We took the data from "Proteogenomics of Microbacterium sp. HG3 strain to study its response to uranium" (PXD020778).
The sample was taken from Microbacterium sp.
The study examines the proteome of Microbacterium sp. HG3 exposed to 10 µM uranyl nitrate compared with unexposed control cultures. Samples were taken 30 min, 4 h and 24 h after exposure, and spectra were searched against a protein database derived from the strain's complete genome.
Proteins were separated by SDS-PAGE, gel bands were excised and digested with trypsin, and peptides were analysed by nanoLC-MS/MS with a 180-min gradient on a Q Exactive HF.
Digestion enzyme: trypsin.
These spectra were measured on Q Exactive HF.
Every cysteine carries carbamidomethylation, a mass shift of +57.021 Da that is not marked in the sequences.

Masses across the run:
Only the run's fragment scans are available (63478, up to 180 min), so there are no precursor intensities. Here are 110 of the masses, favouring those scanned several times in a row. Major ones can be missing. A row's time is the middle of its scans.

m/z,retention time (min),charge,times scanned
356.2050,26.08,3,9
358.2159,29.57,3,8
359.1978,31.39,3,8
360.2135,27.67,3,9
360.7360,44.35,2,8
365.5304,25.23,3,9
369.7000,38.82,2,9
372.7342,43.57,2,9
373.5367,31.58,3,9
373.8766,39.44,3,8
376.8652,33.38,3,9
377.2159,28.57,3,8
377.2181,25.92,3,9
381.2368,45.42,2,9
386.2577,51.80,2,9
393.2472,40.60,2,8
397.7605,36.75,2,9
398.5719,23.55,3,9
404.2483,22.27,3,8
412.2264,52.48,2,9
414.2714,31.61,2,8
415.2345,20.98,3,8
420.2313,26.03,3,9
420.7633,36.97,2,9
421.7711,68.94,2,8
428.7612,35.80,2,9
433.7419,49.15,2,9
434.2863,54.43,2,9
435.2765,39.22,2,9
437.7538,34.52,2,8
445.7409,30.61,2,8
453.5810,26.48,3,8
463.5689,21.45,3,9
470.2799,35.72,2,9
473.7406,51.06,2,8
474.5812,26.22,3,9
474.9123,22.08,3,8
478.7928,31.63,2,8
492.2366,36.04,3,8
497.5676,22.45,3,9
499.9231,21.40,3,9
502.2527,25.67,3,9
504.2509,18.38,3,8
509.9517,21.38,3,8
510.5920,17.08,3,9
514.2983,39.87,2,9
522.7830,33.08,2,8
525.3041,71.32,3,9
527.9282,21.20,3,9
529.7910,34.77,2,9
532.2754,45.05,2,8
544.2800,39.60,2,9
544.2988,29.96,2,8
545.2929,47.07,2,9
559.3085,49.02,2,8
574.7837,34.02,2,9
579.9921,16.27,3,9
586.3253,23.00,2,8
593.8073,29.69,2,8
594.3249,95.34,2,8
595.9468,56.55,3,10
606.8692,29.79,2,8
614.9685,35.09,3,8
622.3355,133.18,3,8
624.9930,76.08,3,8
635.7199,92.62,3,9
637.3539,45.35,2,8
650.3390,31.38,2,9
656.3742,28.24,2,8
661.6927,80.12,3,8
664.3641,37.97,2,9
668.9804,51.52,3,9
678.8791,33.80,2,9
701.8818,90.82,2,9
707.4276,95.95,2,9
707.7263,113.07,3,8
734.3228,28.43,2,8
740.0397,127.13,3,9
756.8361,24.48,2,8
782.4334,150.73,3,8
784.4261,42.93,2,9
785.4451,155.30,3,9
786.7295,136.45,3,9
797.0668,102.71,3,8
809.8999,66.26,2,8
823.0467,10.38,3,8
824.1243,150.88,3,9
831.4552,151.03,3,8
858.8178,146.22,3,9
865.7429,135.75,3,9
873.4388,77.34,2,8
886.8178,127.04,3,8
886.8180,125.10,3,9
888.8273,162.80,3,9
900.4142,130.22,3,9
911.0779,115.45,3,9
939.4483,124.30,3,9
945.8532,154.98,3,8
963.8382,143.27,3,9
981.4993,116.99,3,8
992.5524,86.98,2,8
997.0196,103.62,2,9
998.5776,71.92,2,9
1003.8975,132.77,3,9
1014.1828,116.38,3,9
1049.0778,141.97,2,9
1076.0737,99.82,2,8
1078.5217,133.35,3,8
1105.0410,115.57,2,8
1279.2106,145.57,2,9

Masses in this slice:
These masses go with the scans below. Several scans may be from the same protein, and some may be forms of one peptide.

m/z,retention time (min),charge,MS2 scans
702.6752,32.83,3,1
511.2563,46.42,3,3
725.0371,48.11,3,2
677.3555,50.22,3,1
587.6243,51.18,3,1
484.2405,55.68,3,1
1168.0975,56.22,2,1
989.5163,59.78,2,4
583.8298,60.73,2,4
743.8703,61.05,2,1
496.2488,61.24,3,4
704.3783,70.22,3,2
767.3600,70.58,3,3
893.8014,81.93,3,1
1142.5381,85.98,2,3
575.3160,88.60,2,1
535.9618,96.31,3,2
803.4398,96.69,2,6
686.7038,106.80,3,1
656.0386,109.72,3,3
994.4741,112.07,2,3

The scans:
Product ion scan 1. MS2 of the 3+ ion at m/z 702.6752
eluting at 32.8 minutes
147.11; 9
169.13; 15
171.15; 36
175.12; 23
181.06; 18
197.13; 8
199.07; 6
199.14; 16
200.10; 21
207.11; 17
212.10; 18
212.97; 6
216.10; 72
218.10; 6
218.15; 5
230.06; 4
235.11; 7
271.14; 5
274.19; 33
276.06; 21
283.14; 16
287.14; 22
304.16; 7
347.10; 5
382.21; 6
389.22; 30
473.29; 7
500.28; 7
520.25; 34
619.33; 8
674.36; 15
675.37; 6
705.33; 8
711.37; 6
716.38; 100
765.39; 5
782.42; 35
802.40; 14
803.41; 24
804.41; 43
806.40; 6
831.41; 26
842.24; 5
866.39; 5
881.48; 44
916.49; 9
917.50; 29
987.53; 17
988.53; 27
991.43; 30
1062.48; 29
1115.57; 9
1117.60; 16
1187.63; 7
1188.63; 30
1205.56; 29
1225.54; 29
Shortlist:
1. VKASNPNAVYACDPVMGNAK, confident, 99%
Peak annotations:
147.11; 9 "y1"
169.13; 15 "?"
171.15; 36 "?"
175.12; 23 "?"
181.06; 18 "?"
197.13; 8 "?"
199.07; 6 "?"
199.14; 16 "?"
200.10; 21 "?"
207.11; 17 "?"
212.10; 18 "?"
212.97; 6 "?"
216.10; 72 "?"
218.10; 6 "?"
218.15; 5 "y2"
230.06; 4 "?"
235.11; 7 "?"
271.14; 5 "?"
274.19; 33 "?"
276.06; 21 "?"
283.14; 16 "internal PNA"
287.14; 22 "?"
304.16; 7 "?"
347.10; 5 "internal ACD"
382.21; 6 "internal PNAV"
389.22; 30 "y4"
473.29; 7 "?"
500.28; 7 "b5"
520.25; 34 "y5"
619.33; 8 "y6"
674.36; 15 "?"
675.37; 6 "?"
705.33; 8 "?"
711.37; 6 "b7"
716.38; 100 "y7"
765.39; 5 "b8-NH3"
782.42; 35 "b8"
802.40; 14 "?"
803.41; 24 "?"
804.41; 43 "?"
806.40; 6 "?"
831.41; 26 "y8"
842.24; 5 "?"
866.39; 5 "?"
881.48; 44 "b9"
916.49; 9 "?"
917.50; 29 "?"
987.53; 17 "?"
988.53; 27 "?"
991.43; 30 "y9"
1062.48; 29 "y10"
1115.57; 9 "b11"
1117.60; 16 "?"
1187.63; 7 "?"
1188.63; 30 "?"
1205.56; 29 "?"
1225.54; 29 "y11"

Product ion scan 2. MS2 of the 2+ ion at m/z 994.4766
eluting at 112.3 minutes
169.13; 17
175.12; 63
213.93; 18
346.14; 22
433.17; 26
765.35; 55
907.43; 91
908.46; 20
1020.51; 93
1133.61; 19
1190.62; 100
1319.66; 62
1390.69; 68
Shortlist:
1. FSESFAEGLIAAGEEFGAR, fairly confident, 90%
From: Universal stress protein (NMQ05_14305, A0ACD4B3Q7, Microbacterium maritypicum)
Peak annotations:
169.13; 17 "?"
175.12; 63 "y1"
213.93; 18 "?"
346.14; 22 "b3-H2O"
433.17; 26 "b4-H2O"
765.35; 55 "y7"
907.43; 91 "y9"
908.46; 20 "?"
1020.51; 93 "y10"
1133.61; 19 "?"
1190.62; 100 "y12"
1319.66; 62 "y13"
1390.69; 68 "y14"

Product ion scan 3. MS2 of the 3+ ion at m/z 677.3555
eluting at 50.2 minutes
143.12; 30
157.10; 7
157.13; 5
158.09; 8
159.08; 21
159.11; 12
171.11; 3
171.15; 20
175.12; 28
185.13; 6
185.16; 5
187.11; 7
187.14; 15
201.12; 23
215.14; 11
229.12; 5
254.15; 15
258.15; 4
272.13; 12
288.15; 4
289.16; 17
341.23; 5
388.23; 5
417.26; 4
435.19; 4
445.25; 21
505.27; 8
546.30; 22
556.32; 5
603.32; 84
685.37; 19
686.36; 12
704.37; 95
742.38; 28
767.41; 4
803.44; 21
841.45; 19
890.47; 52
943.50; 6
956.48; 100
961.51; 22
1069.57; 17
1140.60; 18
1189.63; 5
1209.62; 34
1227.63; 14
Shortlist:
1. RLASQQ(+0.98)GVDLASVTGTGVGGR, fairly confident, 90%
2. RLASQ(+0.98)QGVDLASVTGTGVGGR, doubtful, 5%
These differ only in where the modification sits.
From: Dihydrolipoamide acetyltransferase component of pyruvate dehydrogenase complex (MLI01_19820, A0A4Y4BAF7, Microbacterium maritypicum)
Peak annotations (first sequence):
143.12; 30 "?"
157.10; 7 "internal GV"
157.13; 5 "internal LA-CO"
158.09; 8 "y1-NH3"
159.08; 21 "internal AS"
159.11; 12 "internal SV-CO"
171.11; 3 "?"
171.15; 20 "?"
175.12; 28 "y1"
185.13; 6 "internal LA"
185.16; 5 "?"
187.11; 7 "internal SV"
187.14; 15 "?"
201.12; 23 "internal VT"
215.14; 11 "?"
229.12; 5 "internal DL"
254.15; 15 "?"
258.15; 4 "internal ASV"
272.13; 12 "internal GVD"
288.15; 4 "?"
289.16; 17 "y3"
341.23; 5 "b3"
388.23; 5 "y4"
417.26; 4 "?"
435.19; 4 "?"
445.25; 21 "y5"
505.27; 8 "?"
546.30; 22 "y6"
556.32; 5 "b5"
603.32; 84 "y7"
685.37; 19 "b6"
686.36; 12 "y8-H2O"
704.37; 95 "y8"
742.38; 28 "b7"
767.41; 4 "?"
803.44; 21 "y9"
841.45; 19 "b8"
890.47; 52 "y10"
943.50; 6 "y11-H2O"
956.48; 100 "b9"
961.51; 22 "y11"
1069.57; 17 "b10"
1140.60; 18 "b11"
1189.63; 5 "y13"
1209.62; 34 "b12-H2O"
1227.63; 14 "b12"

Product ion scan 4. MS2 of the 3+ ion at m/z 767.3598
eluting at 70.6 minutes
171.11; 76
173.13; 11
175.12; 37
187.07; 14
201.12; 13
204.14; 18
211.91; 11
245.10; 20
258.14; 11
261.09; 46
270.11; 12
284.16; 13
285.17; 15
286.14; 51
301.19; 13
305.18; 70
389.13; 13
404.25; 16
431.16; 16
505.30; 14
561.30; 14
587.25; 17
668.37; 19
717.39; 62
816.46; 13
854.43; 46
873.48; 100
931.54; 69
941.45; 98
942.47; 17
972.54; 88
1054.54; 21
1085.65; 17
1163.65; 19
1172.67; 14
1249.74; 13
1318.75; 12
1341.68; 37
Shortlist:
1. AVDASDPM(+15.99)GVADTLSGEYTVTGK, fairly confident, 90%
Peak annotations:
171.11; 76 "b2"
173.13; 11 "?"
175.12; 37 "?"
187.07; 14 "?"
201.12; 13 "?"
204.14; 18 "y2"
211.91; 11 "?"
245.10; 20 "?"
258.14; 11 "a3"
261.09; 46 "?"
270.11; 12 "?"
284.16; 13 "?"
285.17; 15 "?"
286.14; 51 "b3"
301.19; 13 "?"
305.18; 70 "y3"
389.13; 13 "internal DASD"
404.25; 16 "y4"
431.16; 16 "?"
505.30; 14 "y5"
561.30; 14 "?"
587.25; 17 "internal PM(+15.99)GVAD"
668.37; 19 "y6"
717.39; 62 "?"
816.46; 13 "?"
854.43; 46 "y8"
873.48; 100 "?"
931.54; 69 "?"
941.45; 98 "y9"
942.47; 17 "?"
972.54; 88 "?"
1054.54; 21 "y10"
1085.65; 17 "?"
1163.65; 19 "?"
1172.67; 14 "?"
1249.74; 13 "?"
1318.75; 12 "?"
1341.68; 37 "?"
Apparently also in the isolation window: METSIVGVGVGITDR (2+), giving y1 (175.12), b2 (261.09), y5 (561.30), y7 (717.39), y8 (816.46), y9 (873.48), y12 (1172.67)

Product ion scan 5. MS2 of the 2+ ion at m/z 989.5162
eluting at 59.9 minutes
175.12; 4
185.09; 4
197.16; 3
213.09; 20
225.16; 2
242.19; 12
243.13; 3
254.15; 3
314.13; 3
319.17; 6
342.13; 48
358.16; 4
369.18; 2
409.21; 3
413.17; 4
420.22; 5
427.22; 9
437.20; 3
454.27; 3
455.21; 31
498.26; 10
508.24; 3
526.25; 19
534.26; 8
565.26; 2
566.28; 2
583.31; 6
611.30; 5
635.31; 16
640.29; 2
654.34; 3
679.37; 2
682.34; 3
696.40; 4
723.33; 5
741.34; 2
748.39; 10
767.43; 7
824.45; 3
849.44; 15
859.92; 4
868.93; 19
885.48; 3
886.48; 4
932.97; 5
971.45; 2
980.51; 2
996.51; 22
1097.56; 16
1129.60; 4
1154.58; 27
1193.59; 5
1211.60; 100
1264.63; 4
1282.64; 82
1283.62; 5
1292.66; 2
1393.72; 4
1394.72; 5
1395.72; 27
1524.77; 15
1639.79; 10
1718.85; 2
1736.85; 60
Shortlist:
1. LKPDELAGGTFTLTNTGSR, confident, 99%
From: Dihydrolipoamide acetyltransferase component of pyruvate dehydrogenase complex (MLI01_19820, A0A4Y4BAF7, Microbacterium maritypicum)
Peak annotations:
175.12; 4 "y1"
185.09; 4 "internal PD-CO"
197.16; 3 "?"
213.09; 20 "internal PD"
225.16; 2 "b2-NH3"
242.19; 12 "b2"
243.13; 3 "internal EL"
254.15; 3 "?"
314.13; 3 "?"
319.17; 6 "y3"
342.13; 48 "internal PDE"
358.16; 4 "internal DEL"
369.18; 2 "?"
409.21; 3 "?"
413.17; 4 "?"
420.22; 5 "y4"
427.22; 9 "?"
437.20; 3 "?"
454.27; 3 "b4"
455.21; 31 "internal PDEL"
498.26; 10 "?"
508.24; 3 "?"
526.25; 19 "internal PDELA"
534.26; 8 "y5"
565.26; 2 "?"
566.28; 2 "b5-NH3"
583.31; 6 "b5"
611.30; 5 "?"
635.31; 16 "y6"
640.29; 2 "?"
654.34; 3 "?"
679.37; 2 "b6-NH3"
682.34; 3 "?"
696.40; 4 "b6"
723.33; 5 "?"
741.34; 2 "?"
748.39; 10 "y7"
767.43; 7 "b7"
824.45; 3 "b8"
849.44; 15 "y8"
859.92; 4 "y17-H2O²⁺"
868.93; 19 "y17²⁺"
885.48; 3 "?"
886.48; 4 "?"
932.97; 5 "y18²⁺"
971.45; 2 "?"
980.51; 2 "precursor-H2O²⁺"
996.51; 22 "y9"
1097.56; 16 "y10"
1129.60; 4 "b11"
1154.58; 27 "y11"
1193.59; 5 "y12-H2O"
1211.60; 100 "y12"
1264.63; 4 "y13-H2O"
1282.64; 82 "y13"
1283.62; 5 "?"
1292.66; 2 "?"
1393.72; 4 "?"
1394.72; 5 "?"
1395.72; 27 "y14"
1524.77; 15 "y15"
1639.79; 10 "y16"
1718.85; 2 "y17-H2O"
1736.85; 60 "y17"

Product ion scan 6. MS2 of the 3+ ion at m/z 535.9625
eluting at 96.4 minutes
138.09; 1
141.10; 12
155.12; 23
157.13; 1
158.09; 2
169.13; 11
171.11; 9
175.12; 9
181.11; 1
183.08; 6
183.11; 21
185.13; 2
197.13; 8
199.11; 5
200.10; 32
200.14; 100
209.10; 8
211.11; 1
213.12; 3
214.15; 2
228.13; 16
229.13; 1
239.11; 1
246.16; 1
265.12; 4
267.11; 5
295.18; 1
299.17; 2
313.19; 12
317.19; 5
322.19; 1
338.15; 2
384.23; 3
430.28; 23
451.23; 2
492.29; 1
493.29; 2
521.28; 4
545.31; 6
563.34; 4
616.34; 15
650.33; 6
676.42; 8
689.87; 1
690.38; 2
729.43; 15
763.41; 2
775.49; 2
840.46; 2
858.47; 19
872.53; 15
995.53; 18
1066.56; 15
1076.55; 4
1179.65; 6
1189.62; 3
Shortlist:
1. NIAQIAHEIADLAAR, confident, 99%
From: Dihydrolipoamide acetyltransferase component of pyruvate dehydrogenase complex (MLI01_19820, A0A4Y4BAF7, Microbacterium maritypicum)
Peak annotations:
138.09; 1 "?"
141.10; 12 "?"
155.12; 23 "?"
157.13; 1 "internal IA-CO"
158.09; 2 "y1-NH3"
169.13; 11 "?"
171.11; 9 "?"
175.12; 9 "y1"
181.11; 1 "internal AH-CO"
183.08; 6 "?"
183.11; 21 "?"
185.13; 2 "internal IA"
197.13; 8 "?"
199.11; 5 "?"
200.10; 32 "internal AQ"
200.14; 100 "a2"
209.10; 8 "internal AH"
211.11; 1 "b2-NH3"
213.12; 3 "?"
214.15; 2 "?"
228.13; 16 "b2"
229.13; 1 "y2-NH3"
239.11; 1 "internal HE-CO"
246.16; 1 "y2"
265.12; 4 "?"
267.11; 5 "internal HE"
295.18; 1 "?"
299.17; 2 "b3"
313.19; 12 "internal IAQ"
317.19; 5 "y3"
322.19; 1 "internal IAH"
338.15; 2 "internal AHE"
384.23; 3 "internal AQIA"
430.28; 23 "y4"
451.23; 2 "internal IAHE"
492.29; 1 "?"
493.29; 2 "?"
521.28; 4 "?"
545.31; 6 "y5"
563.34; 4 "?"
616.34; 15 "y6"
650.33; 6 "?"
676.42; 8 "?"
689.87; 1 "y13²⁺"
690.38; 2 "?"
729.43; 15 "y7"
763.41; 2 "?"
775.49; 2 "?"
840.46; 2 "y8-H2O"
858.47; 19 "y8"
872.53; 15 "?"
995.53; 18 "y9"
1066.56; 15 "y10"
1076.55; 4 "?"
1179.65; 6 "y11"
1189.62; 3 "?"

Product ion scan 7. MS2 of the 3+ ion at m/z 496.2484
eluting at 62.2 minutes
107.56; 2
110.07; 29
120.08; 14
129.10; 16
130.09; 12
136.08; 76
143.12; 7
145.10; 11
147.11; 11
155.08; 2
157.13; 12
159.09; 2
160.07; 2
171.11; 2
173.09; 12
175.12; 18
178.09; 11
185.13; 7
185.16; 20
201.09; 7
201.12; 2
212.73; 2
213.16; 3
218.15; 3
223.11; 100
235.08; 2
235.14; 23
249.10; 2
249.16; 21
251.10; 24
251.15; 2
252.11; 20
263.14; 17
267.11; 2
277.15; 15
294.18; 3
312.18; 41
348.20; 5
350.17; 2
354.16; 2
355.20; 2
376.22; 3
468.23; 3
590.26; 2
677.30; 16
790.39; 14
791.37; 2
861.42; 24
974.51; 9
Shortlist:
1. SYVYLALSYDHR, confident, 99%
From: Dihydrolipoamide acetyltransferase component of pyruvate dehydrogenase complex (MLI01_19820, A0A4Y4BAF7, Microbacterium maritypicum)
Peak annotations:
107.56; 2 "?"
110.07; 29 "Imm-H"
120.08; 14 "?"
129.10; 16 "?"
130.09; 12 "?"
136.08; 76 "Imm-Y"
143.12; 7 "?"
145.10; 11 "?"
147.11; 11 "?"
155.08; 2 "?"
157.13; 12 "internal LA-CO"
159.09; 2 "?"
160.07; 2 "?"
171.11; 2 "?"
173.09; 12 "?"
175.12; 18 "y1"
178.09; 11 "?"
185.13; 7 "internal LA"
185.16; 20 "?"
201.09; 7 "?"
201.12; 2 "internal LS"
212.73; 2 "?"
213.16; 3 "?"
218.15; 3 "?"
223.11; 100 "a2"
235.08; 2 "?"
235.14; 23 "internal YV-CO"
249.10; 2 "?"
249.16; 21 "internal YL-CO"
251.10; 24 "b2"
251.15; 2 "?"
252.11; 20 "?"
263.14; 17 "internal YV"
267.11; 2 "?"
277.15; 15 "internal YL"
294.18; 3 "?"
312.18; 41 "y2"
348.20; 5 "?"
350.17; 2 "b3"
354.16; 2 "?"
355.20; 2 "?"
376.22; 3 "internal VYL"
468.23; 3 "?"
590.26; 2 "y4"
677.30; 16 "y5"
790.39; 14 "y6"
791.37; 2 "?"
861.42; 24 "y7"
974.51; 9 "y8"

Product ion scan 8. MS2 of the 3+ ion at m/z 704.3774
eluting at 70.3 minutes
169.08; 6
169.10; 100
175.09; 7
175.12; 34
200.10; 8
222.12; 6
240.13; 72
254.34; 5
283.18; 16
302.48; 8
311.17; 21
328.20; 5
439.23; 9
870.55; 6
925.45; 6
Shortlist:
1. APAAQTTSPETADLLEALRR, fairly confident, 90%
From: Septation protein SepH (sepH, A0ACD4BB07, Microbacterium maritypicum)
Peak annotations:
169.08; 6 "?"
169.10; 100 "b2"
175.09; 7 "?"
175.12; 34 "y1"
200.10; 8 "internal AQ"
222.12; 6 "b3-H2O"
240.13; 72 "b3"
254.34; 5 "?"
283.18; 16 "a4"
302.48; 8 "?"
311.17; 21 "b4"
328.20; 5 "?"
439.23; 9 "b5"
870.55; 6 "y7"
925.45; 6 "?"

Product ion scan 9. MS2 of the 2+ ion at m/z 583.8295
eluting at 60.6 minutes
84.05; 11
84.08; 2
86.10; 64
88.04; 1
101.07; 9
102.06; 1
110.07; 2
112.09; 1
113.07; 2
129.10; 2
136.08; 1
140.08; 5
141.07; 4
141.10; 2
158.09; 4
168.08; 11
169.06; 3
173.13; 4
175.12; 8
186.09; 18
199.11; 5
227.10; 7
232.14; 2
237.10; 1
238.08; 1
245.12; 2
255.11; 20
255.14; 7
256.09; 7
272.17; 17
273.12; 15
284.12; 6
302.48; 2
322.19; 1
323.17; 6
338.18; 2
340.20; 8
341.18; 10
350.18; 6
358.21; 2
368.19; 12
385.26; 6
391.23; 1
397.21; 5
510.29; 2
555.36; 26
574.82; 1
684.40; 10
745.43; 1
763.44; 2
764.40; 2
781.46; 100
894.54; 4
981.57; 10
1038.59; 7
Shortlist:
1. QGSLPEGLIPR, confident, 99%
From: Septation protein SepH (sepH, A0ACD4BB07, Microbacterium maritypicum)
Peak annotations:
84.05; 11 "Imm-E-H2O"
84.08; 2 "?"
86.10; 64 "Imm-L/I"
88.04; 1 "?"
101.07; 9 "a1"
102.06; 1 "Imm-E"
110.07; 2 "?"
112.09; 1 "Imm-R-NH3"
113.07; 2 "?"
129.10; 2 "?"
136.08; 1 "?"
140.08; 5 "?"
141.07; 4 "?"
141.10; 2 "?"
158.09; 4 "a2"
168.08; 11 "b2-H2O"
169.06; 3 "b2-NH3"
173.13; 4 "?"
175.12; 8 "y1"
186.09; 18 "b2"
199.11; 5 "internal PE-CO"
227.10; 7 "internal PE"
232.14; 2 "?"
237.10; 1 "?"
238.08; 1 "?"
245.12; 2 "a3"
255.11; 20 "b3-H2O"
255.14; 7 "y2-NH3"
256.09; 7 "b3-NH3"
272.17; 17 "y2"
273.12; 15 "b3"
284.12; 6 "internal PEG"
302.48; 2 "?"
322.19; 1 "?"
323.17; 6 "?"
338.18; 2 "?"
340.20; 8 "?"
341.18; 10 "?"
350.18; 6 "?"
358.21; 2 "?"
368.19; 12 "b4-H2O"
385.26; 6 "y3"
391.23; 1 "y7²⁺"
397.21; 5 "internal LPEG"
510.29; 2 "internal PEGLI"
555.36; 26 "y5"
574.82; 1 "precursor-H2O²⁺"
684.40; 10 "y6"
745.43; 1 "?"
763.44; 2 "y7-H2O"
764.40; 2 "?"
781.46; 100 "y7"
894.54; 4 "y8"
981.57; 10 "y9"
1038.59; 7 "y10"

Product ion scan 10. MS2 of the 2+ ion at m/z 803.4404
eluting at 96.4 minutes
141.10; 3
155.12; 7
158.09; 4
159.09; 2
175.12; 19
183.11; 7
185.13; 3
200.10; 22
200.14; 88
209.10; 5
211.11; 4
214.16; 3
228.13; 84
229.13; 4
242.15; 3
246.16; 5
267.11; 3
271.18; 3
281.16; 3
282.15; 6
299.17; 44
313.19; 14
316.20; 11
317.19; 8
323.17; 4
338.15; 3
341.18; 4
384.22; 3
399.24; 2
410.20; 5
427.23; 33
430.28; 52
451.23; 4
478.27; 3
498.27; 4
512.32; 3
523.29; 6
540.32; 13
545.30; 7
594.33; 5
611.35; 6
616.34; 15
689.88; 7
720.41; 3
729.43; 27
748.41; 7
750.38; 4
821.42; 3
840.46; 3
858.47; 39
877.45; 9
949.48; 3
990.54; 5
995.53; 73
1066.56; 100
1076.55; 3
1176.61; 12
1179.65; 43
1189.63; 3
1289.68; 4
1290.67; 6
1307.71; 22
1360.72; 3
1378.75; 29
Same neutral mass as scan 6, in a different charge state and at about the same time. The peaks in common include scan 6's y5, y6, y7, y8, y9, y10, y11 and y13²⁺.
Shortlist:
1. NIAQIAHEIADLAAR, confident, 99%
From: Dihydrolipoamide acetyltransferase component of pyruvate dehydrogenase complex (MLI01_19820, A0A4Y4BAF7, Microbacterium maritypicum)
Peak annotations:
141.10; 3 "?"
155.12; 7 "?"
158.09; 4 "y1-NH3"
159.09; 2 "?"
175.12; 19 "y1"
183.11; 7 "?"
185.13; 3 "internal IA"
200.10; 22 "internal AQ"
200.14; 88 "a2"
209.10; 5 "internal AH"
211.11; 4 "b2-NH3"
214.16; 3 "internal QI-CO"
228.13; 84 "b2"
229.13; 4 "y2-NH3"
242.15; 3 "internal QI"
246.16; 5 "y2"
267.11; 3 "internal HE"
271.18; 3 "a3"
281.16; 3 "b3-H2O"
282.15; 6 "b3-NH3"
299.17; 44 "b3"
313.19; 14 "internal IAQ"
316.20; 11 "?"
317.19; 8 "y3"
323.17; 4 "?"
338.15; 3 "internal AHE"
341.18; 4 "?"
384.22; 3 "internal AQIA"
399.24; 2 "a4"
410.20; 5 "b4-NH3"
427.23; 33 "b4"
430.28; 52 "y4"
451.23; 4 "internal IAHE"
478.27; 3 "?"
498.27; 4 "y9²⁺"
512.32; 3 "a5"
523.29; 6 "b5-NH3"
540.32; 13 "b5"
545.30; 7 "y5"
594.33; 5 "b6-NH3"
611.35; 6 "b6"
616.34; 15 "y6"
689.88; 7 "y13²⁺"
720.41; 3 "a7"
729.43; 27 "y7"
748.41; 7 "b7"
750.38; 4 "?"
821.42; 3 "?"
840.46; 3 "y8-H2O"
858.47; 39 "y8"
877.45; 9 "b8"
949.48; 3 "?"
990.54; 5 "b9"
995.53; 73 "y9"
1066.56; 100 "y10"
1076.55; 3 "?"
1176.61; 12 "b11"
1179.65; 43 "y11"
1189.63; 3 "?"
1289.68; 4 "b12"
1290.67; 6 "y12-NH3"
1307.71; 22 "y12"
1360.72; 3 "b13"
1378.75; 29 "y13"

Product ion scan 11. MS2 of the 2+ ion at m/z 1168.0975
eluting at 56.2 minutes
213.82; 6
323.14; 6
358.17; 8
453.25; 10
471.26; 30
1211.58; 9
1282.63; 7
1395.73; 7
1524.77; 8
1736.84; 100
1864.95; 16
Against scan 5, the neutral mass is about 357.16 Da heavier. Shared peaks include scan 5's y12, y13, y14, y15 and y17.
Shortlist:
1. DNKLKPDELAGGTFTLTNTGSR, fairly confident, 90%
From: Dihydrolipoamide acetyltransferase component of pyruvate dehydrogenase complex (MLI01_19820, A0A4Y4BAF7, Microbacterium maritypicum)
Peak annotations:
213.82; 6 "?"
323.14; 6 "?"
358.17; 8 "b3"
453.25; 10 "b4-H2O"
471.26; 30 "b4"
1211.58; 9 "y12"
1282.63; 7 "y13"
1395.73; 7 "y14"
1524.77; 8 "y15"
1736.84; 100 "y17"
1864.95; 16 "y18"

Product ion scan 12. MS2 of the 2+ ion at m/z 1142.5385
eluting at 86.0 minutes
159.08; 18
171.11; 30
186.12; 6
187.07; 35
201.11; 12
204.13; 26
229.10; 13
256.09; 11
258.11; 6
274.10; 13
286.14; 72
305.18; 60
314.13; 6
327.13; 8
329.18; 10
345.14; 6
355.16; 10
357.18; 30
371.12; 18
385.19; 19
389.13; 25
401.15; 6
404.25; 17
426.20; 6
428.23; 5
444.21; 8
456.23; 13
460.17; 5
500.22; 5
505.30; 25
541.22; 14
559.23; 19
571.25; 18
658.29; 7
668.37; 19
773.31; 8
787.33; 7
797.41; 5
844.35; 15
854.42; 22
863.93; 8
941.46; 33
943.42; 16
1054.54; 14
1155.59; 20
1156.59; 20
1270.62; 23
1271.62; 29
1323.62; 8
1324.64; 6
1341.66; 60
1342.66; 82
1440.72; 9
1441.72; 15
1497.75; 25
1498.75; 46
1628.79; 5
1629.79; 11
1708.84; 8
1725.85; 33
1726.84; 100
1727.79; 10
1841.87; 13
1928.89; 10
Against scan 4, the neutral mass is about 16.00 Da lighter. Recurring here: scan 4's y2, y3, y4, y5, y6, y8, y9 and y10.
Shortlist:
1. AVDASDPMGVADTLSGEYTVTGK, confident, 99%
Peak annotations:
159.08; 18 "internal AS"
171.11; 30 "b2"
186.12; 6 "y2-H2O"
187.07; 35 "internal DA"
201.11; 12 "internal PM-CO"
204.13; 26 "y2"
229.10; 13 "internal PM"
256.09; 11 "internal DAS-H2O"
258.11; 6 "?"
274.10; 13 "internal DAS"
286.14; 72 "b3"
305.18; 60 "y3"
314.13; 6 "?"
327.13; 8 "?"
329.18; 10 "a4"
345.14; 6 "?"
355.16; 10 "?"
357.18; 30 "b4"
371.12; 18 "?"
385.19; 19 "internal PMGV"
389.13; 25 "internal DASD"
401.15; 6 "internal DPMG"
404.25; 17 "y4"
426.20; 6 "b5-H2O"
428.23; 5 "?"
444.21; 8 "b5"
456.23; 13 "internal PMGVA"
460.17; 5 "?"
500.22; 5 "?"
505.30; 25 "y5"
541.22; 14 "b6-H2O"
559.23; 19 "b6"
571.25; 18 "internal PMGVAD"
658.29; 7 "?"
668.37; 19 "y6"
773.31; 8 "?"
787.33; 7 "b8"
797.41; 5 "y7"
844.35; 15 "b9"
854.42; 22 "y8"
863.93; 8 "?"
941.46; 33 "y9"
943.42; 16 "b10"
1054.54; 14 "y10"
1155.59; 20 "y11"
1156.59; 20 "y11 isotope"
1270.62; 23 "y12"
1271.62; 29 "y12 isotope"
1323.62; 8 "?"
1324.64; 6 "y13-NH3"
1341.66; 60 "y13"
1342.66; 82 "y13 isotope"
1440.72; 9 "y14"
1441.72; 15 "y14 isotope"
1497.75; 25 "y15"
1498.75; 46 "?"
1628.79; 5 "y16"
1629.79; 11 "?"
1708.84; 8 "?"
1725.85; 33 "y17"
1726.84; 100 "?"
1727.79; 10 "?"
1841.87; 13 "?"
1928.89; 10 "?"

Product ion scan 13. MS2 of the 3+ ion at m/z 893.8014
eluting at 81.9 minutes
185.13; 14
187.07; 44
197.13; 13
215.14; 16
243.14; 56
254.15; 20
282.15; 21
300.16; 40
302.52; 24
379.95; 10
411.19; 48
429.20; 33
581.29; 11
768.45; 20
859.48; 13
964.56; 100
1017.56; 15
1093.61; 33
Shortlist:
1. EGLEVAELM(+15.99)REQGKEPVFYLIGR, fairly confident, 90%
Peak annotations:
185.13; 14 "?"
187.07; 44 "b2"
197.13; 13 "internal PV"
215.14; 16 "internal LE-CO"
243.14; 56 "internal LE"
254.15; 20 "?"
282.15; 21 "b3-H2O"
300.16; 40 "b3"
302.52; 24 "?"
379.95; 10 "?"
411.19; 48 "b4-H2O"
429.20; 33 "b4"
581.29; 11 "b6-H2O"
768.45; 20 "y6"
859.48; 13 "?"
964.56; 100 "y8"
1017.56; 15 "?"
1093.61; 33 "y9"

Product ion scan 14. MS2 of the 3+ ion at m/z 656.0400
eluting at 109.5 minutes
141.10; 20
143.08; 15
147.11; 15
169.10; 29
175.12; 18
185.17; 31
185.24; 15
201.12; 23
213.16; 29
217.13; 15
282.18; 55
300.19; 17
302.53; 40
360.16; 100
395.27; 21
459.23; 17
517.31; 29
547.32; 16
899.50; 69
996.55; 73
Shortlist:
1. LVSLVPFDVPPGLDTGAIR, fairly confident, 90%
From: Universal stress protein (NMQ05_14305, A0ACD4B3Q7, Microbacterium maritypicum)
Peak annotations:
141.10; 20 "?"
143.08; 15 "?"
147.11; 15 "?"
169.10; 29 "?"
175.12; 18 "y1"
185.17; 31 "a2"
185.24; 15 "?"
201.12; 23 "internal SL"
213.16; 29 "b2"
217.13; 15 "?"
282.18; 55 "b3-H2O"
300.19; 17 "b3"
302.53; 40 "?"
360.16; 100 "internal PFD"
395.27; 21 "b4-H2O"
459.23; 17 "internal VPFD"
517.31; 29 "y5"
547.32; 16 "?"
899.50; 69 "y9"
996.55; 73 "y10"

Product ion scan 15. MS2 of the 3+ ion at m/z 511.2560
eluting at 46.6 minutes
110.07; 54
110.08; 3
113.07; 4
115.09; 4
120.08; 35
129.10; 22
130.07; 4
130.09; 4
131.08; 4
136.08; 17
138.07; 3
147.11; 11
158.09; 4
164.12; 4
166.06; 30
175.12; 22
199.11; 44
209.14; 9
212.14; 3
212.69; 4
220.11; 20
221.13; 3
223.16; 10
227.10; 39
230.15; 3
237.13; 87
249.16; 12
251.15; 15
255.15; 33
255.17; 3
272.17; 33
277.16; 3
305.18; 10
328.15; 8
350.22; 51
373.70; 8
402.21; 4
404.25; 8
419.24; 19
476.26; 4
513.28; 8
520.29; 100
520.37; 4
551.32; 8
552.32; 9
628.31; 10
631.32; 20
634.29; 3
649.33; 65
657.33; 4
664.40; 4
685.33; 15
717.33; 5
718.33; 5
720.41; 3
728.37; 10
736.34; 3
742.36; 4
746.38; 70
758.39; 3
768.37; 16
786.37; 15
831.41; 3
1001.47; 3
Shortlist:
1. VHLYDGTPETFPR, confident, 99%
Peak annotations:
110.07; 54 "Imm-H"
110.08; 3 "?"
113.07; 4 "?"
115.09; 4 "?"
120.08; 35 "Imm-F"
129.10; 22 "?"
130.07; 4 "?"
130.09; 4 "?"
131.08; 4 "?"
136.08; 17 "Imm-Y"
138.07; 3 "?"
147.11; 11 "?"
158.09; 4 "y1-NH3"
164.12; 4 "?"
166.06; 30 "?"
175.12; 22 "y1"
199.11; 44 "internal TP"
209.14; 9 "a2"
212.14; 3 "?"
212.69; 4 "?"
220.11; 20 "?"
221.13; 3 "?"
223.16; 10 "internal HL-CO"
227.10; 39 "internal PE"
230.15; 3 "?"
237.13; 87 "b2"
249.16; 12 "internal LY-CO"
251.15; 15 "internal HL"
255.15; 33 "y2-NH3"
255.17; 3 "?"
272.17; 33 "y2"
277.16; 3 "internal LY"
305.18; 10 "?"
328.15; 8 "internal TPE"
350.22; 51 "b3"
373.70; 8 "y6²⁺"
402.21; 4 "y3-NH3"
404.25; 8 "?"
419.24; 19 "y3"
476.26; 4 "?"
513.28; 8 "b4"
520.29; 100 "y4"
520.37; 4 "?"
551.32; 8 "?"
552.32; 9 "?"
628.31; 10 "b5"
631.32; 20 "y5-H2O"
634.29; 3 "?"
649.33; 65 "y5"
657.33; 4 "a6"
664.40; 4 "?"
685.33; 15 "b6"
717.33; 5 "?"
718.33; 5 "?"
720.41; 3 "?"
728.37; 10 "y6-H2O"
736.34; 3 "?"
742.36; 4 "?"
746.38; 70 "y6"
758.39; 3 "?"
768.37; 16 "b7-H2O"
786.37; 15 "b7"
831.41; 3 "?"
1001.47; 3 "y9-H2O"
Apparently also in the isolation window: ETVAHGGTILFVGTK (3+), giving y1 (147.11), y3 (305.18), y4 (404.25), y5 (551.32), y6 (664.40)

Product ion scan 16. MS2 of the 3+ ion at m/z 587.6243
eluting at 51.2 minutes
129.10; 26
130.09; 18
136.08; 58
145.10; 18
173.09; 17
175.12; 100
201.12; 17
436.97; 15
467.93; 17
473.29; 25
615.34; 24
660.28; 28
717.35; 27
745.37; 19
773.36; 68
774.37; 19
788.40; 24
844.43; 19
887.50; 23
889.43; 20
Shortlist:
1. RAMEDGIVTADEALGGR, fairly confident, 90%
Peak annotations:
129.10; 26 "?"
130.09; 18 "?"
136.08; 58 "?"
145.10; 18 "internal TA-CO"
173.09; 17 "internal TA"
175.12; 100 "y1"
201.12; 17 "internal VT"
436.97; 15 "?"
467.93; 17 "?"
473.29; 25 "y5"
615.34; 24 "?"
660.28; 28 "b6"
717.35; 27 "y7"
745.37; 19 "a7"
773.36; 68 "b7"
774.37; 19 "?"
788.40; 24 "y8"
844.43; 19 "?"
887.50; 23 "?"
889.43; 20 "y9"

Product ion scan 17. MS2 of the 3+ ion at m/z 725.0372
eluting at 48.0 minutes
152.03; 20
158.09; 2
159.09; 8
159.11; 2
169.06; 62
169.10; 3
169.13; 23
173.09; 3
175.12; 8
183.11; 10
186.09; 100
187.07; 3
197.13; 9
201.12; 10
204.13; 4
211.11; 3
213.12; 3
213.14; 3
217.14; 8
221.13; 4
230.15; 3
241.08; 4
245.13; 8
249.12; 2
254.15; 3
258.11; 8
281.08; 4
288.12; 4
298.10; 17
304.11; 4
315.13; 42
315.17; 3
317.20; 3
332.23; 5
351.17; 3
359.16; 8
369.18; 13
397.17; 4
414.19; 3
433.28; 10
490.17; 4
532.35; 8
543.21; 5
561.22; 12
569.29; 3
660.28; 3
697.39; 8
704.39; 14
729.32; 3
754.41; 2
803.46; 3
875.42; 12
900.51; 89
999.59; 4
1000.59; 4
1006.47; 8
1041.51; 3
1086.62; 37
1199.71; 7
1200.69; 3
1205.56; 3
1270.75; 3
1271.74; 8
Shortlist:
1. GQEVSDTGEAISVPVGDVTKGK, confident, 99%
Peak annotations:
152.03; 20 "?"
158.09; 2 "a2"
159.09; 8 "?"
159.11; 2 "?"
169.06; 62 "b2-NH3"
169.10; 3 "?"
169.13; 23 "internal VP-CO"
173.09; 3 "?"
175.12; 8 "?"
183.11; 10 "internal IS-H2O"
186.09; 100 "b2"
187.07; 3 "internal GE"
197.13; 9 "internal VP"
201.12; 10 "internal IS"
204.13; 4 "y2"
211.11; 3 "?"
213.12; 3 "?"
213.14; 3 "?"
217.14; 8 "?"
221.13; 4 "?"
230.15; 3 "internal TK"
241.08; 4 "?"
245.13; 8 "?"
249.12; 2 "?"
254.15; 3 "internal PVG"
258.11; 8 "internal QE"
281.08; 4 "?"
288.12; 4 "internal TGE"
298.10; 17 "b3-NH3"
304.11; 4 "internal SDT"
315.13; 42 "b3"
315.17; 3 "?"
317.20; 3 "?"
332.23; 5 "y3"
351.17; 3 "?"
359.16; 8 "internal TGEA"
369.18; 13 "internal PVGD"
397.17; 4 "b4-NH3"
414.19; 3 "b4"
433.28; 10 "y4"
490.17; 4 "?"
532.35; 8 "y5"
543.21; 5 "?"
561.22; 12 "?"
569.29; 3 "internal PVGDVT"
660.28; 3 "?"
697.39; 8 "?"
704.39; 14 "y7"
729.32; 3 "?"
754.41; 2 "?"
803.46; 3 "y8"
875.42; 12 "?"
900.51; 89 "y9"
999.59; 4 "y10"
1000.59; 4 "y10 isotope"
1006.47; 8 "?"
1041.51; 3 "?"
1086.62; 37 "y11"
1199.71; 7 "y12"
1200.69; 3 "?"
1205.56; 3 "?"
1270.75; 3 "y13"
1271.74; 8 "?"

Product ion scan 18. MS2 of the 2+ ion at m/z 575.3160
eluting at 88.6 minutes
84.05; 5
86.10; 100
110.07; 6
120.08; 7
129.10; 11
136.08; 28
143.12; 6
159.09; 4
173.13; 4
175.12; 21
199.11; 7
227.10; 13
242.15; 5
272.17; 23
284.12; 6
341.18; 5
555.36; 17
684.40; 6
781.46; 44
Relative to scan 9, the neutral mass is about 17.03 Da lighter. Recurring here: that scan's y1, y2, y5, y6 and y7.
Shortlist:
1. (-17.03)-QGSLPEGLIPR, confident, 99%
From: Septation protein SepH (sepH, A0ACD4BB07, Microbacterium maritypicum)
Peak annotations:
84.05; 5 "a1"
86.10; 100 "Imm-L/I"
110.07; 6 "?"
120.08; 7 "?"
129.10; 11 "?"
136.08; 28 "?"
143.12; 6 "?"
159.09; 4 "?"
173.13; 4 "?"
175.12; 21 "y1"
199.11; 7 "internal PE-CO"
227.10; 13 "internal PE"
242.15; 5 "?"
272.17; 23 "y2"
284.12; 6 "internal PEG"
341.18; 5 "?"
555.36; 17 "y5"
684.40; 6 "y6"
781.46; 44 "y7"

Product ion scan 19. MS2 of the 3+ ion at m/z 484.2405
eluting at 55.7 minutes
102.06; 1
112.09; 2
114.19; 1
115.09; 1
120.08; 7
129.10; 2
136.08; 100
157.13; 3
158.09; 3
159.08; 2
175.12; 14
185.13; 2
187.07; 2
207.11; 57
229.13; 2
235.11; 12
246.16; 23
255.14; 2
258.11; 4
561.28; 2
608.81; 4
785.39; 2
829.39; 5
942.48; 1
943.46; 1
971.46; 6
Shortlist:
1. AYADALERWEAR, fairly confident, 85%
Peak annotations:
102.06; 1 "Imm-E"
112.09; 2 "Imm-R-NH3"
114.19; 1 "?"
115.09; 1 "?"
120.08; 7 "?"
129.10; 2 "?"
136.08; 100 "Imm-Y"
157.13; 3 "internal AL-CO"
158.09; 3 "y1-NH3"
159.08; 2 "internal AD-CO"
175.12; 14 "y1"
185.13; 2 "internal AL"
187.07; 2 "internal AD"
207.11; 57 "a2"
229.13; 2 "y2-NH3"
235.11; 12 "b2"
246.16; 23 "y2"
255.14; 2 "?"
258.11; 4 "internal ADA"
561.28; 2 "y4"
608.81; 4 "y10²⁺"
785.39; 2 "?"
829.39; 5 "y6-NH3"
942.48; 1 "y7-NH3"
943.46; 1 "?"
971.46; 6 "?"

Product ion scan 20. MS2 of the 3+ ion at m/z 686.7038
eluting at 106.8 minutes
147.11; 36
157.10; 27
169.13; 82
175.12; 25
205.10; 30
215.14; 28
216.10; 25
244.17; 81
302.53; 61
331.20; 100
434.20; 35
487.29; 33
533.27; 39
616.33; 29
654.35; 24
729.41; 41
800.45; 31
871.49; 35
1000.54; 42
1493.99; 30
Shortlist: not identified
Several fragments fit a peptide of similar m/z: FGASAVPVSQLEAALEGVSPK (3+), giving y1 (147.11), b2 (205.10), y2 (244.17), y3 (331.20), b5 (434.20), y5 (487.29), b6 (533.27), y6 (616.33), y8 (800.45), y9 (871.49), y10 (1000.54)

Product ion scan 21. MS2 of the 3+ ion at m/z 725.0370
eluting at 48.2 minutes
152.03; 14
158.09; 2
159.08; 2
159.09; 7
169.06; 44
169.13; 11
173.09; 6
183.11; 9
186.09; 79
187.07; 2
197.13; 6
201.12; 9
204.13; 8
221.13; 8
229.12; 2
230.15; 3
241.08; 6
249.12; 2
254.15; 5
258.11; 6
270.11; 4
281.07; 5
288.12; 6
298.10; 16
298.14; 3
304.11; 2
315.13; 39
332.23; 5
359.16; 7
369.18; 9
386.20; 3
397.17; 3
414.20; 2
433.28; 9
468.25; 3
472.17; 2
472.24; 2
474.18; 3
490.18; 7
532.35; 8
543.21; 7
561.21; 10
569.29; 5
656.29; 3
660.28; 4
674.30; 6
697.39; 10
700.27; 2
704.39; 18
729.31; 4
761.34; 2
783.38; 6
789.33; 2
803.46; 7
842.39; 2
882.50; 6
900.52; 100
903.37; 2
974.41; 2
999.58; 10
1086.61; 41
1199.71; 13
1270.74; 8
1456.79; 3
Same precursor as scan 17 and at about the same time. Shared peaks include that scan's y5, y7, y8, y9, y10, y11, y12 and y13.
Shortlist:
1. GQEVSDTGEAISVPVGDVTKGK, confident, 99%
Peak annotations:
152.03; 14 "?"
158.09; 2 "a2"
159.08; 2 "internal TG"
159.09; 7 "?"
169.06; 44 "b2-NH3"
169.13; 11 "internal VP-CO"
173.09; 6 "?"
183.11; 9 "internal IS-H2O"
186.09; 79 "b2"
187.07; 2 "internal GE"
197.13; 6 "internal VP"
201.12; 9 "internal IS"
204.13; 8 "y2"
221.13; 8 "?"
229.12; 2 "internal EV"
230.15; 3 "internal TK"
241.08; 6 "?"
249.12; 2 "?"
254.15; 5 "internal PVG"
258.11; 6 "internal QE"
270.11; 4 "internal TGE-H2O"
281.07; 5 "?"
288.12; 6 "internal TGE"
298.10; 16 "b3-NH3"
298.14; 3 "?"
304.11; 2 "internal SDT"
315.13; 39 "b3"
332.23; 5 "y3"
359.16; 7 "internal TGEA"
369.18; 9 "internal PVGD"
386.20; 3 "a4"
397.17; 3 "b4-NH3"
414.20; 2 "b4"
433.28; 9 "y4"
468.25; 3 "internal PVGDV"
472.17; 2 "?"
472.24; 2 "?"
474.18; 3 "?"
490.18; 7 "?"
532.35; 8 "y5"
543.21; 7 "?"
561.21; 10 "?"
569.29; 5 "internal PVGDVT"
656.29; 3 "?"
660.28; 4 "?"
674.30; 6 "?"
697.39; 10 "?"
700.27; 2 "b7-NH3"
704.39; 18 "y7"
729.31; 4 "?"
761.34; 2 "?"
783.38; 6 "?"
789.33; 2 "?"
803.46; 7 "y8"
842.39; 2 "?"
882.50; 6 "y9-H2O"
900.52; 100 "y9"
903.37; 2 "b9"
974.41; 2 "b10"
999.58; 10 "y10"
1086.61; 41 "y11"
1199.71; 13 "y12"
1270.74; 8 "y13"
1456.79; 3 "y15"

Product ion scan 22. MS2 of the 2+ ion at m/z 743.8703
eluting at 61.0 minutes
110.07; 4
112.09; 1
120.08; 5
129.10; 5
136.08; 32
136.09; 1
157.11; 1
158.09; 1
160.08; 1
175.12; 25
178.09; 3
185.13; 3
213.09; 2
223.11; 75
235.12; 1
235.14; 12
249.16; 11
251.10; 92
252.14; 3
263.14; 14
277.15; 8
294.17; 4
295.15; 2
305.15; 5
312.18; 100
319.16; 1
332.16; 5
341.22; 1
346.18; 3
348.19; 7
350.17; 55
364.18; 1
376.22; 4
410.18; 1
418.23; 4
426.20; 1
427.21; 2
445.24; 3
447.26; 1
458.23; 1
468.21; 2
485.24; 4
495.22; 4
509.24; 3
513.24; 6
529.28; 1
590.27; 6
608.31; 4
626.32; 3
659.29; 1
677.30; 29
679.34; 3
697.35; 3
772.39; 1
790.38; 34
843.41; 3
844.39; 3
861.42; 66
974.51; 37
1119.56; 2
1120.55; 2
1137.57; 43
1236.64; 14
Same neutral mass as scan 7, at another charge. Recurring here: scan 7's b3, y1, y2, y4, y5, y6, y7 and y8.
Shortlist:
1. SYVYLALSYDHR, confident, 99%
From: Dihydrolipoamide acetyltransferase component of pyruvate dehydrogenase complex (MLI01_19820, A0A4Y4BAF7, Microbacterium maritypicum)
Peak annotations:
110.07; 4 "Imm-H"
112.09; 1 "Imm-R-NH3"
120.08; 5 "?"
129.10; 5 "?"
136.08; 32 "Imm-Y"
136.09; 1 "?"
157.11; 1 "y1-H2O"
158.09; 1 "y1-NH3"
160.08; 1 "?"
175.12; 25 "y1"
178.09; 3 "?"
185.13; 3 "internal LA"
213.09; 2 "?"
223.11; 75 "a2"
235.12; 1 "?"
235.14; 12 "internal YV-CO"
249.16; 11 "internal YL-CO"
251.10; 92 "b2"
252.14; 3 "?"
263.14; 14 "internal YV"
277.15; 8 "internal YL"
294.17; 4 "y2-H2O"
295.15; 2 "y2-NH3"
305.15; 5 "?"
312.18; 100 "y2"
319.16; 1 "?"
332.16; 5 "b3-H2O"
341.22; 1 "?"
346.18; 3 "internal LSY-H2O"
348.19; 7 "internal YLA"
350.17; 55 "b3"
364.18; 1 "internal LSY"
376.22; 4 "internal VYL"
410.18; 1 "y3-NH3"
418.23; 4 "?"
426.20; 1 "internal YVY"
427.21; 2 "y3"
445.24; 3 "?"
447.26; 1 "internal VYLA"
458.23; 1 "?"
468.21; 2 "?"
485.24; 4 "a4"
495.22; 4 "b4-H2O"
509.24; 3 "?"
513.24; 6 "b4"
529.28; 1 "?"
590.27; 6 "y4"
608.31; 4 "b5-H2O"
626.32; 3 "b5"
659.29; 1 "y5-H2O"
677.30; 29 "y5"
679.34; 3 "b6-H2O"
697.35; 3 "b6"
772.39; 1 "?"
790.38; 34 "y6"
843.41; 3 "y7-H2O"
844.39; 3 "y7-NH3"
861.42; 66 "y7"
974.51; 37 "y8"
1119.56; 2 "y9-H2O"
1120.55; 2 "y9-NH3"
1137.57; 43 "y9"
1236.64; 14 "y10"

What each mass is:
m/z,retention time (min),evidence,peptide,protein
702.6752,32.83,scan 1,VKASNPNAVYACDPVMGNAK,-
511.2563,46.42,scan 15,VHLYDGTPETFPR,-
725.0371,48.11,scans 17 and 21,GQEVSDTGEAISVPVGDVTKGK,-
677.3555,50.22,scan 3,RLASQQ(+0.98)GVDLASVTGTGVGGR (site uncertain),Dihydrolipoamide acetyltransferase component of pyruvate dehydrogenase complex (A0A4Y4BAF7)
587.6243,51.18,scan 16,RAMEDGIVTADEALGGR,-
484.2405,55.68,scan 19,AYADALERWEAR,-
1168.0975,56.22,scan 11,DNKLKPDELAGGTFTLTNTGSR,Dihydrolipoamide acetyltransferase component of pyruvate dehydrogenase complex (A0A4Y4BAF7)
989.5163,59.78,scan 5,LKPDELAGGTFTLTNTGSR,Dihydrolipoamide acetyltransferase component of pyruvate dehydrogenase complex (A0A4Y4BAF7)
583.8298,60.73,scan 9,QGSLPEGLIPR,sepH
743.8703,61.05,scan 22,SYVYLALSYDHR,Dihydrolipoamide acetyltransferase component of pyruvate dehydrogenase complex (A0A4Y4BAF7)
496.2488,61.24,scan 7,SYVYLALSYDHR,Dihydrolipoamide acetyltransferase component of pyruvate dehydrogenase complex (A0A4Y4BAF7)
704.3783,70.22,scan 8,APAAQTTSPETADLLEALRR,sepH
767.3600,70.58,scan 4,AVDASDPM(+15.99)GVADTLSGEYTVTGK,-
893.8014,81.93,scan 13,EGLEVAELM(+15.99)REQGKEPVFYLIGR,-
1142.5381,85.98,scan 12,AVDASDPMGVADTLSGEYTVTGK,-
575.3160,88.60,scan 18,(-17.03)-QGSLPEGLIPR,sepH
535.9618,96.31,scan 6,NIAQIAHEIADLAAR,Dihydrolipoamide acetyltransferase component of pyruvate dehydrogenase complex (A0A4Y4BAF7)
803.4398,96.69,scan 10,NIAQIAHEIADLAAR,Dihydrolipoamide acetyltransferase component of pyruvate dehydrogenase complex (A0A4Y4BAF7)
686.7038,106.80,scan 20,no label,-
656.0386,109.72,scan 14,LVSLVPFDVPPGLDTGAIR,Universal stress protein (A0ACD4B3Q7)
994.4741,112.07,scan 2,FSESFAEGLIAAGEEFGAR,Universal stress protein (A0ACD4B3Q7)

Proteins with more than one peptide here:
- Scans 2 and 14: 2 peptides of Universal stress protein (NMQ05_14305, A0ACD4B3Q7, Microbacterium maritypicum). These scans cover residues 86-104 and 184-202 of its 294 residues.
- Scans 3, 5, 6, 7, 10, 11 and 22: 5 peptides of Dihydrolipoamide acetyltransferase component of pyruvate dehydrogenase complex (MLI01_19820, A0A4Y4BAF7, Microbacterium maritypicum). These scans cover residues 300-320, 469-483, 486-507 and 548-559 of its 588 residues.
- Scans 8, 9 and 18: 2 peptides of Septation protein SepH (sepH, A0ACD4BB07, Microbacterium maritypicum). These scans cover residues 184-194 and 251-270 of its 349 residues.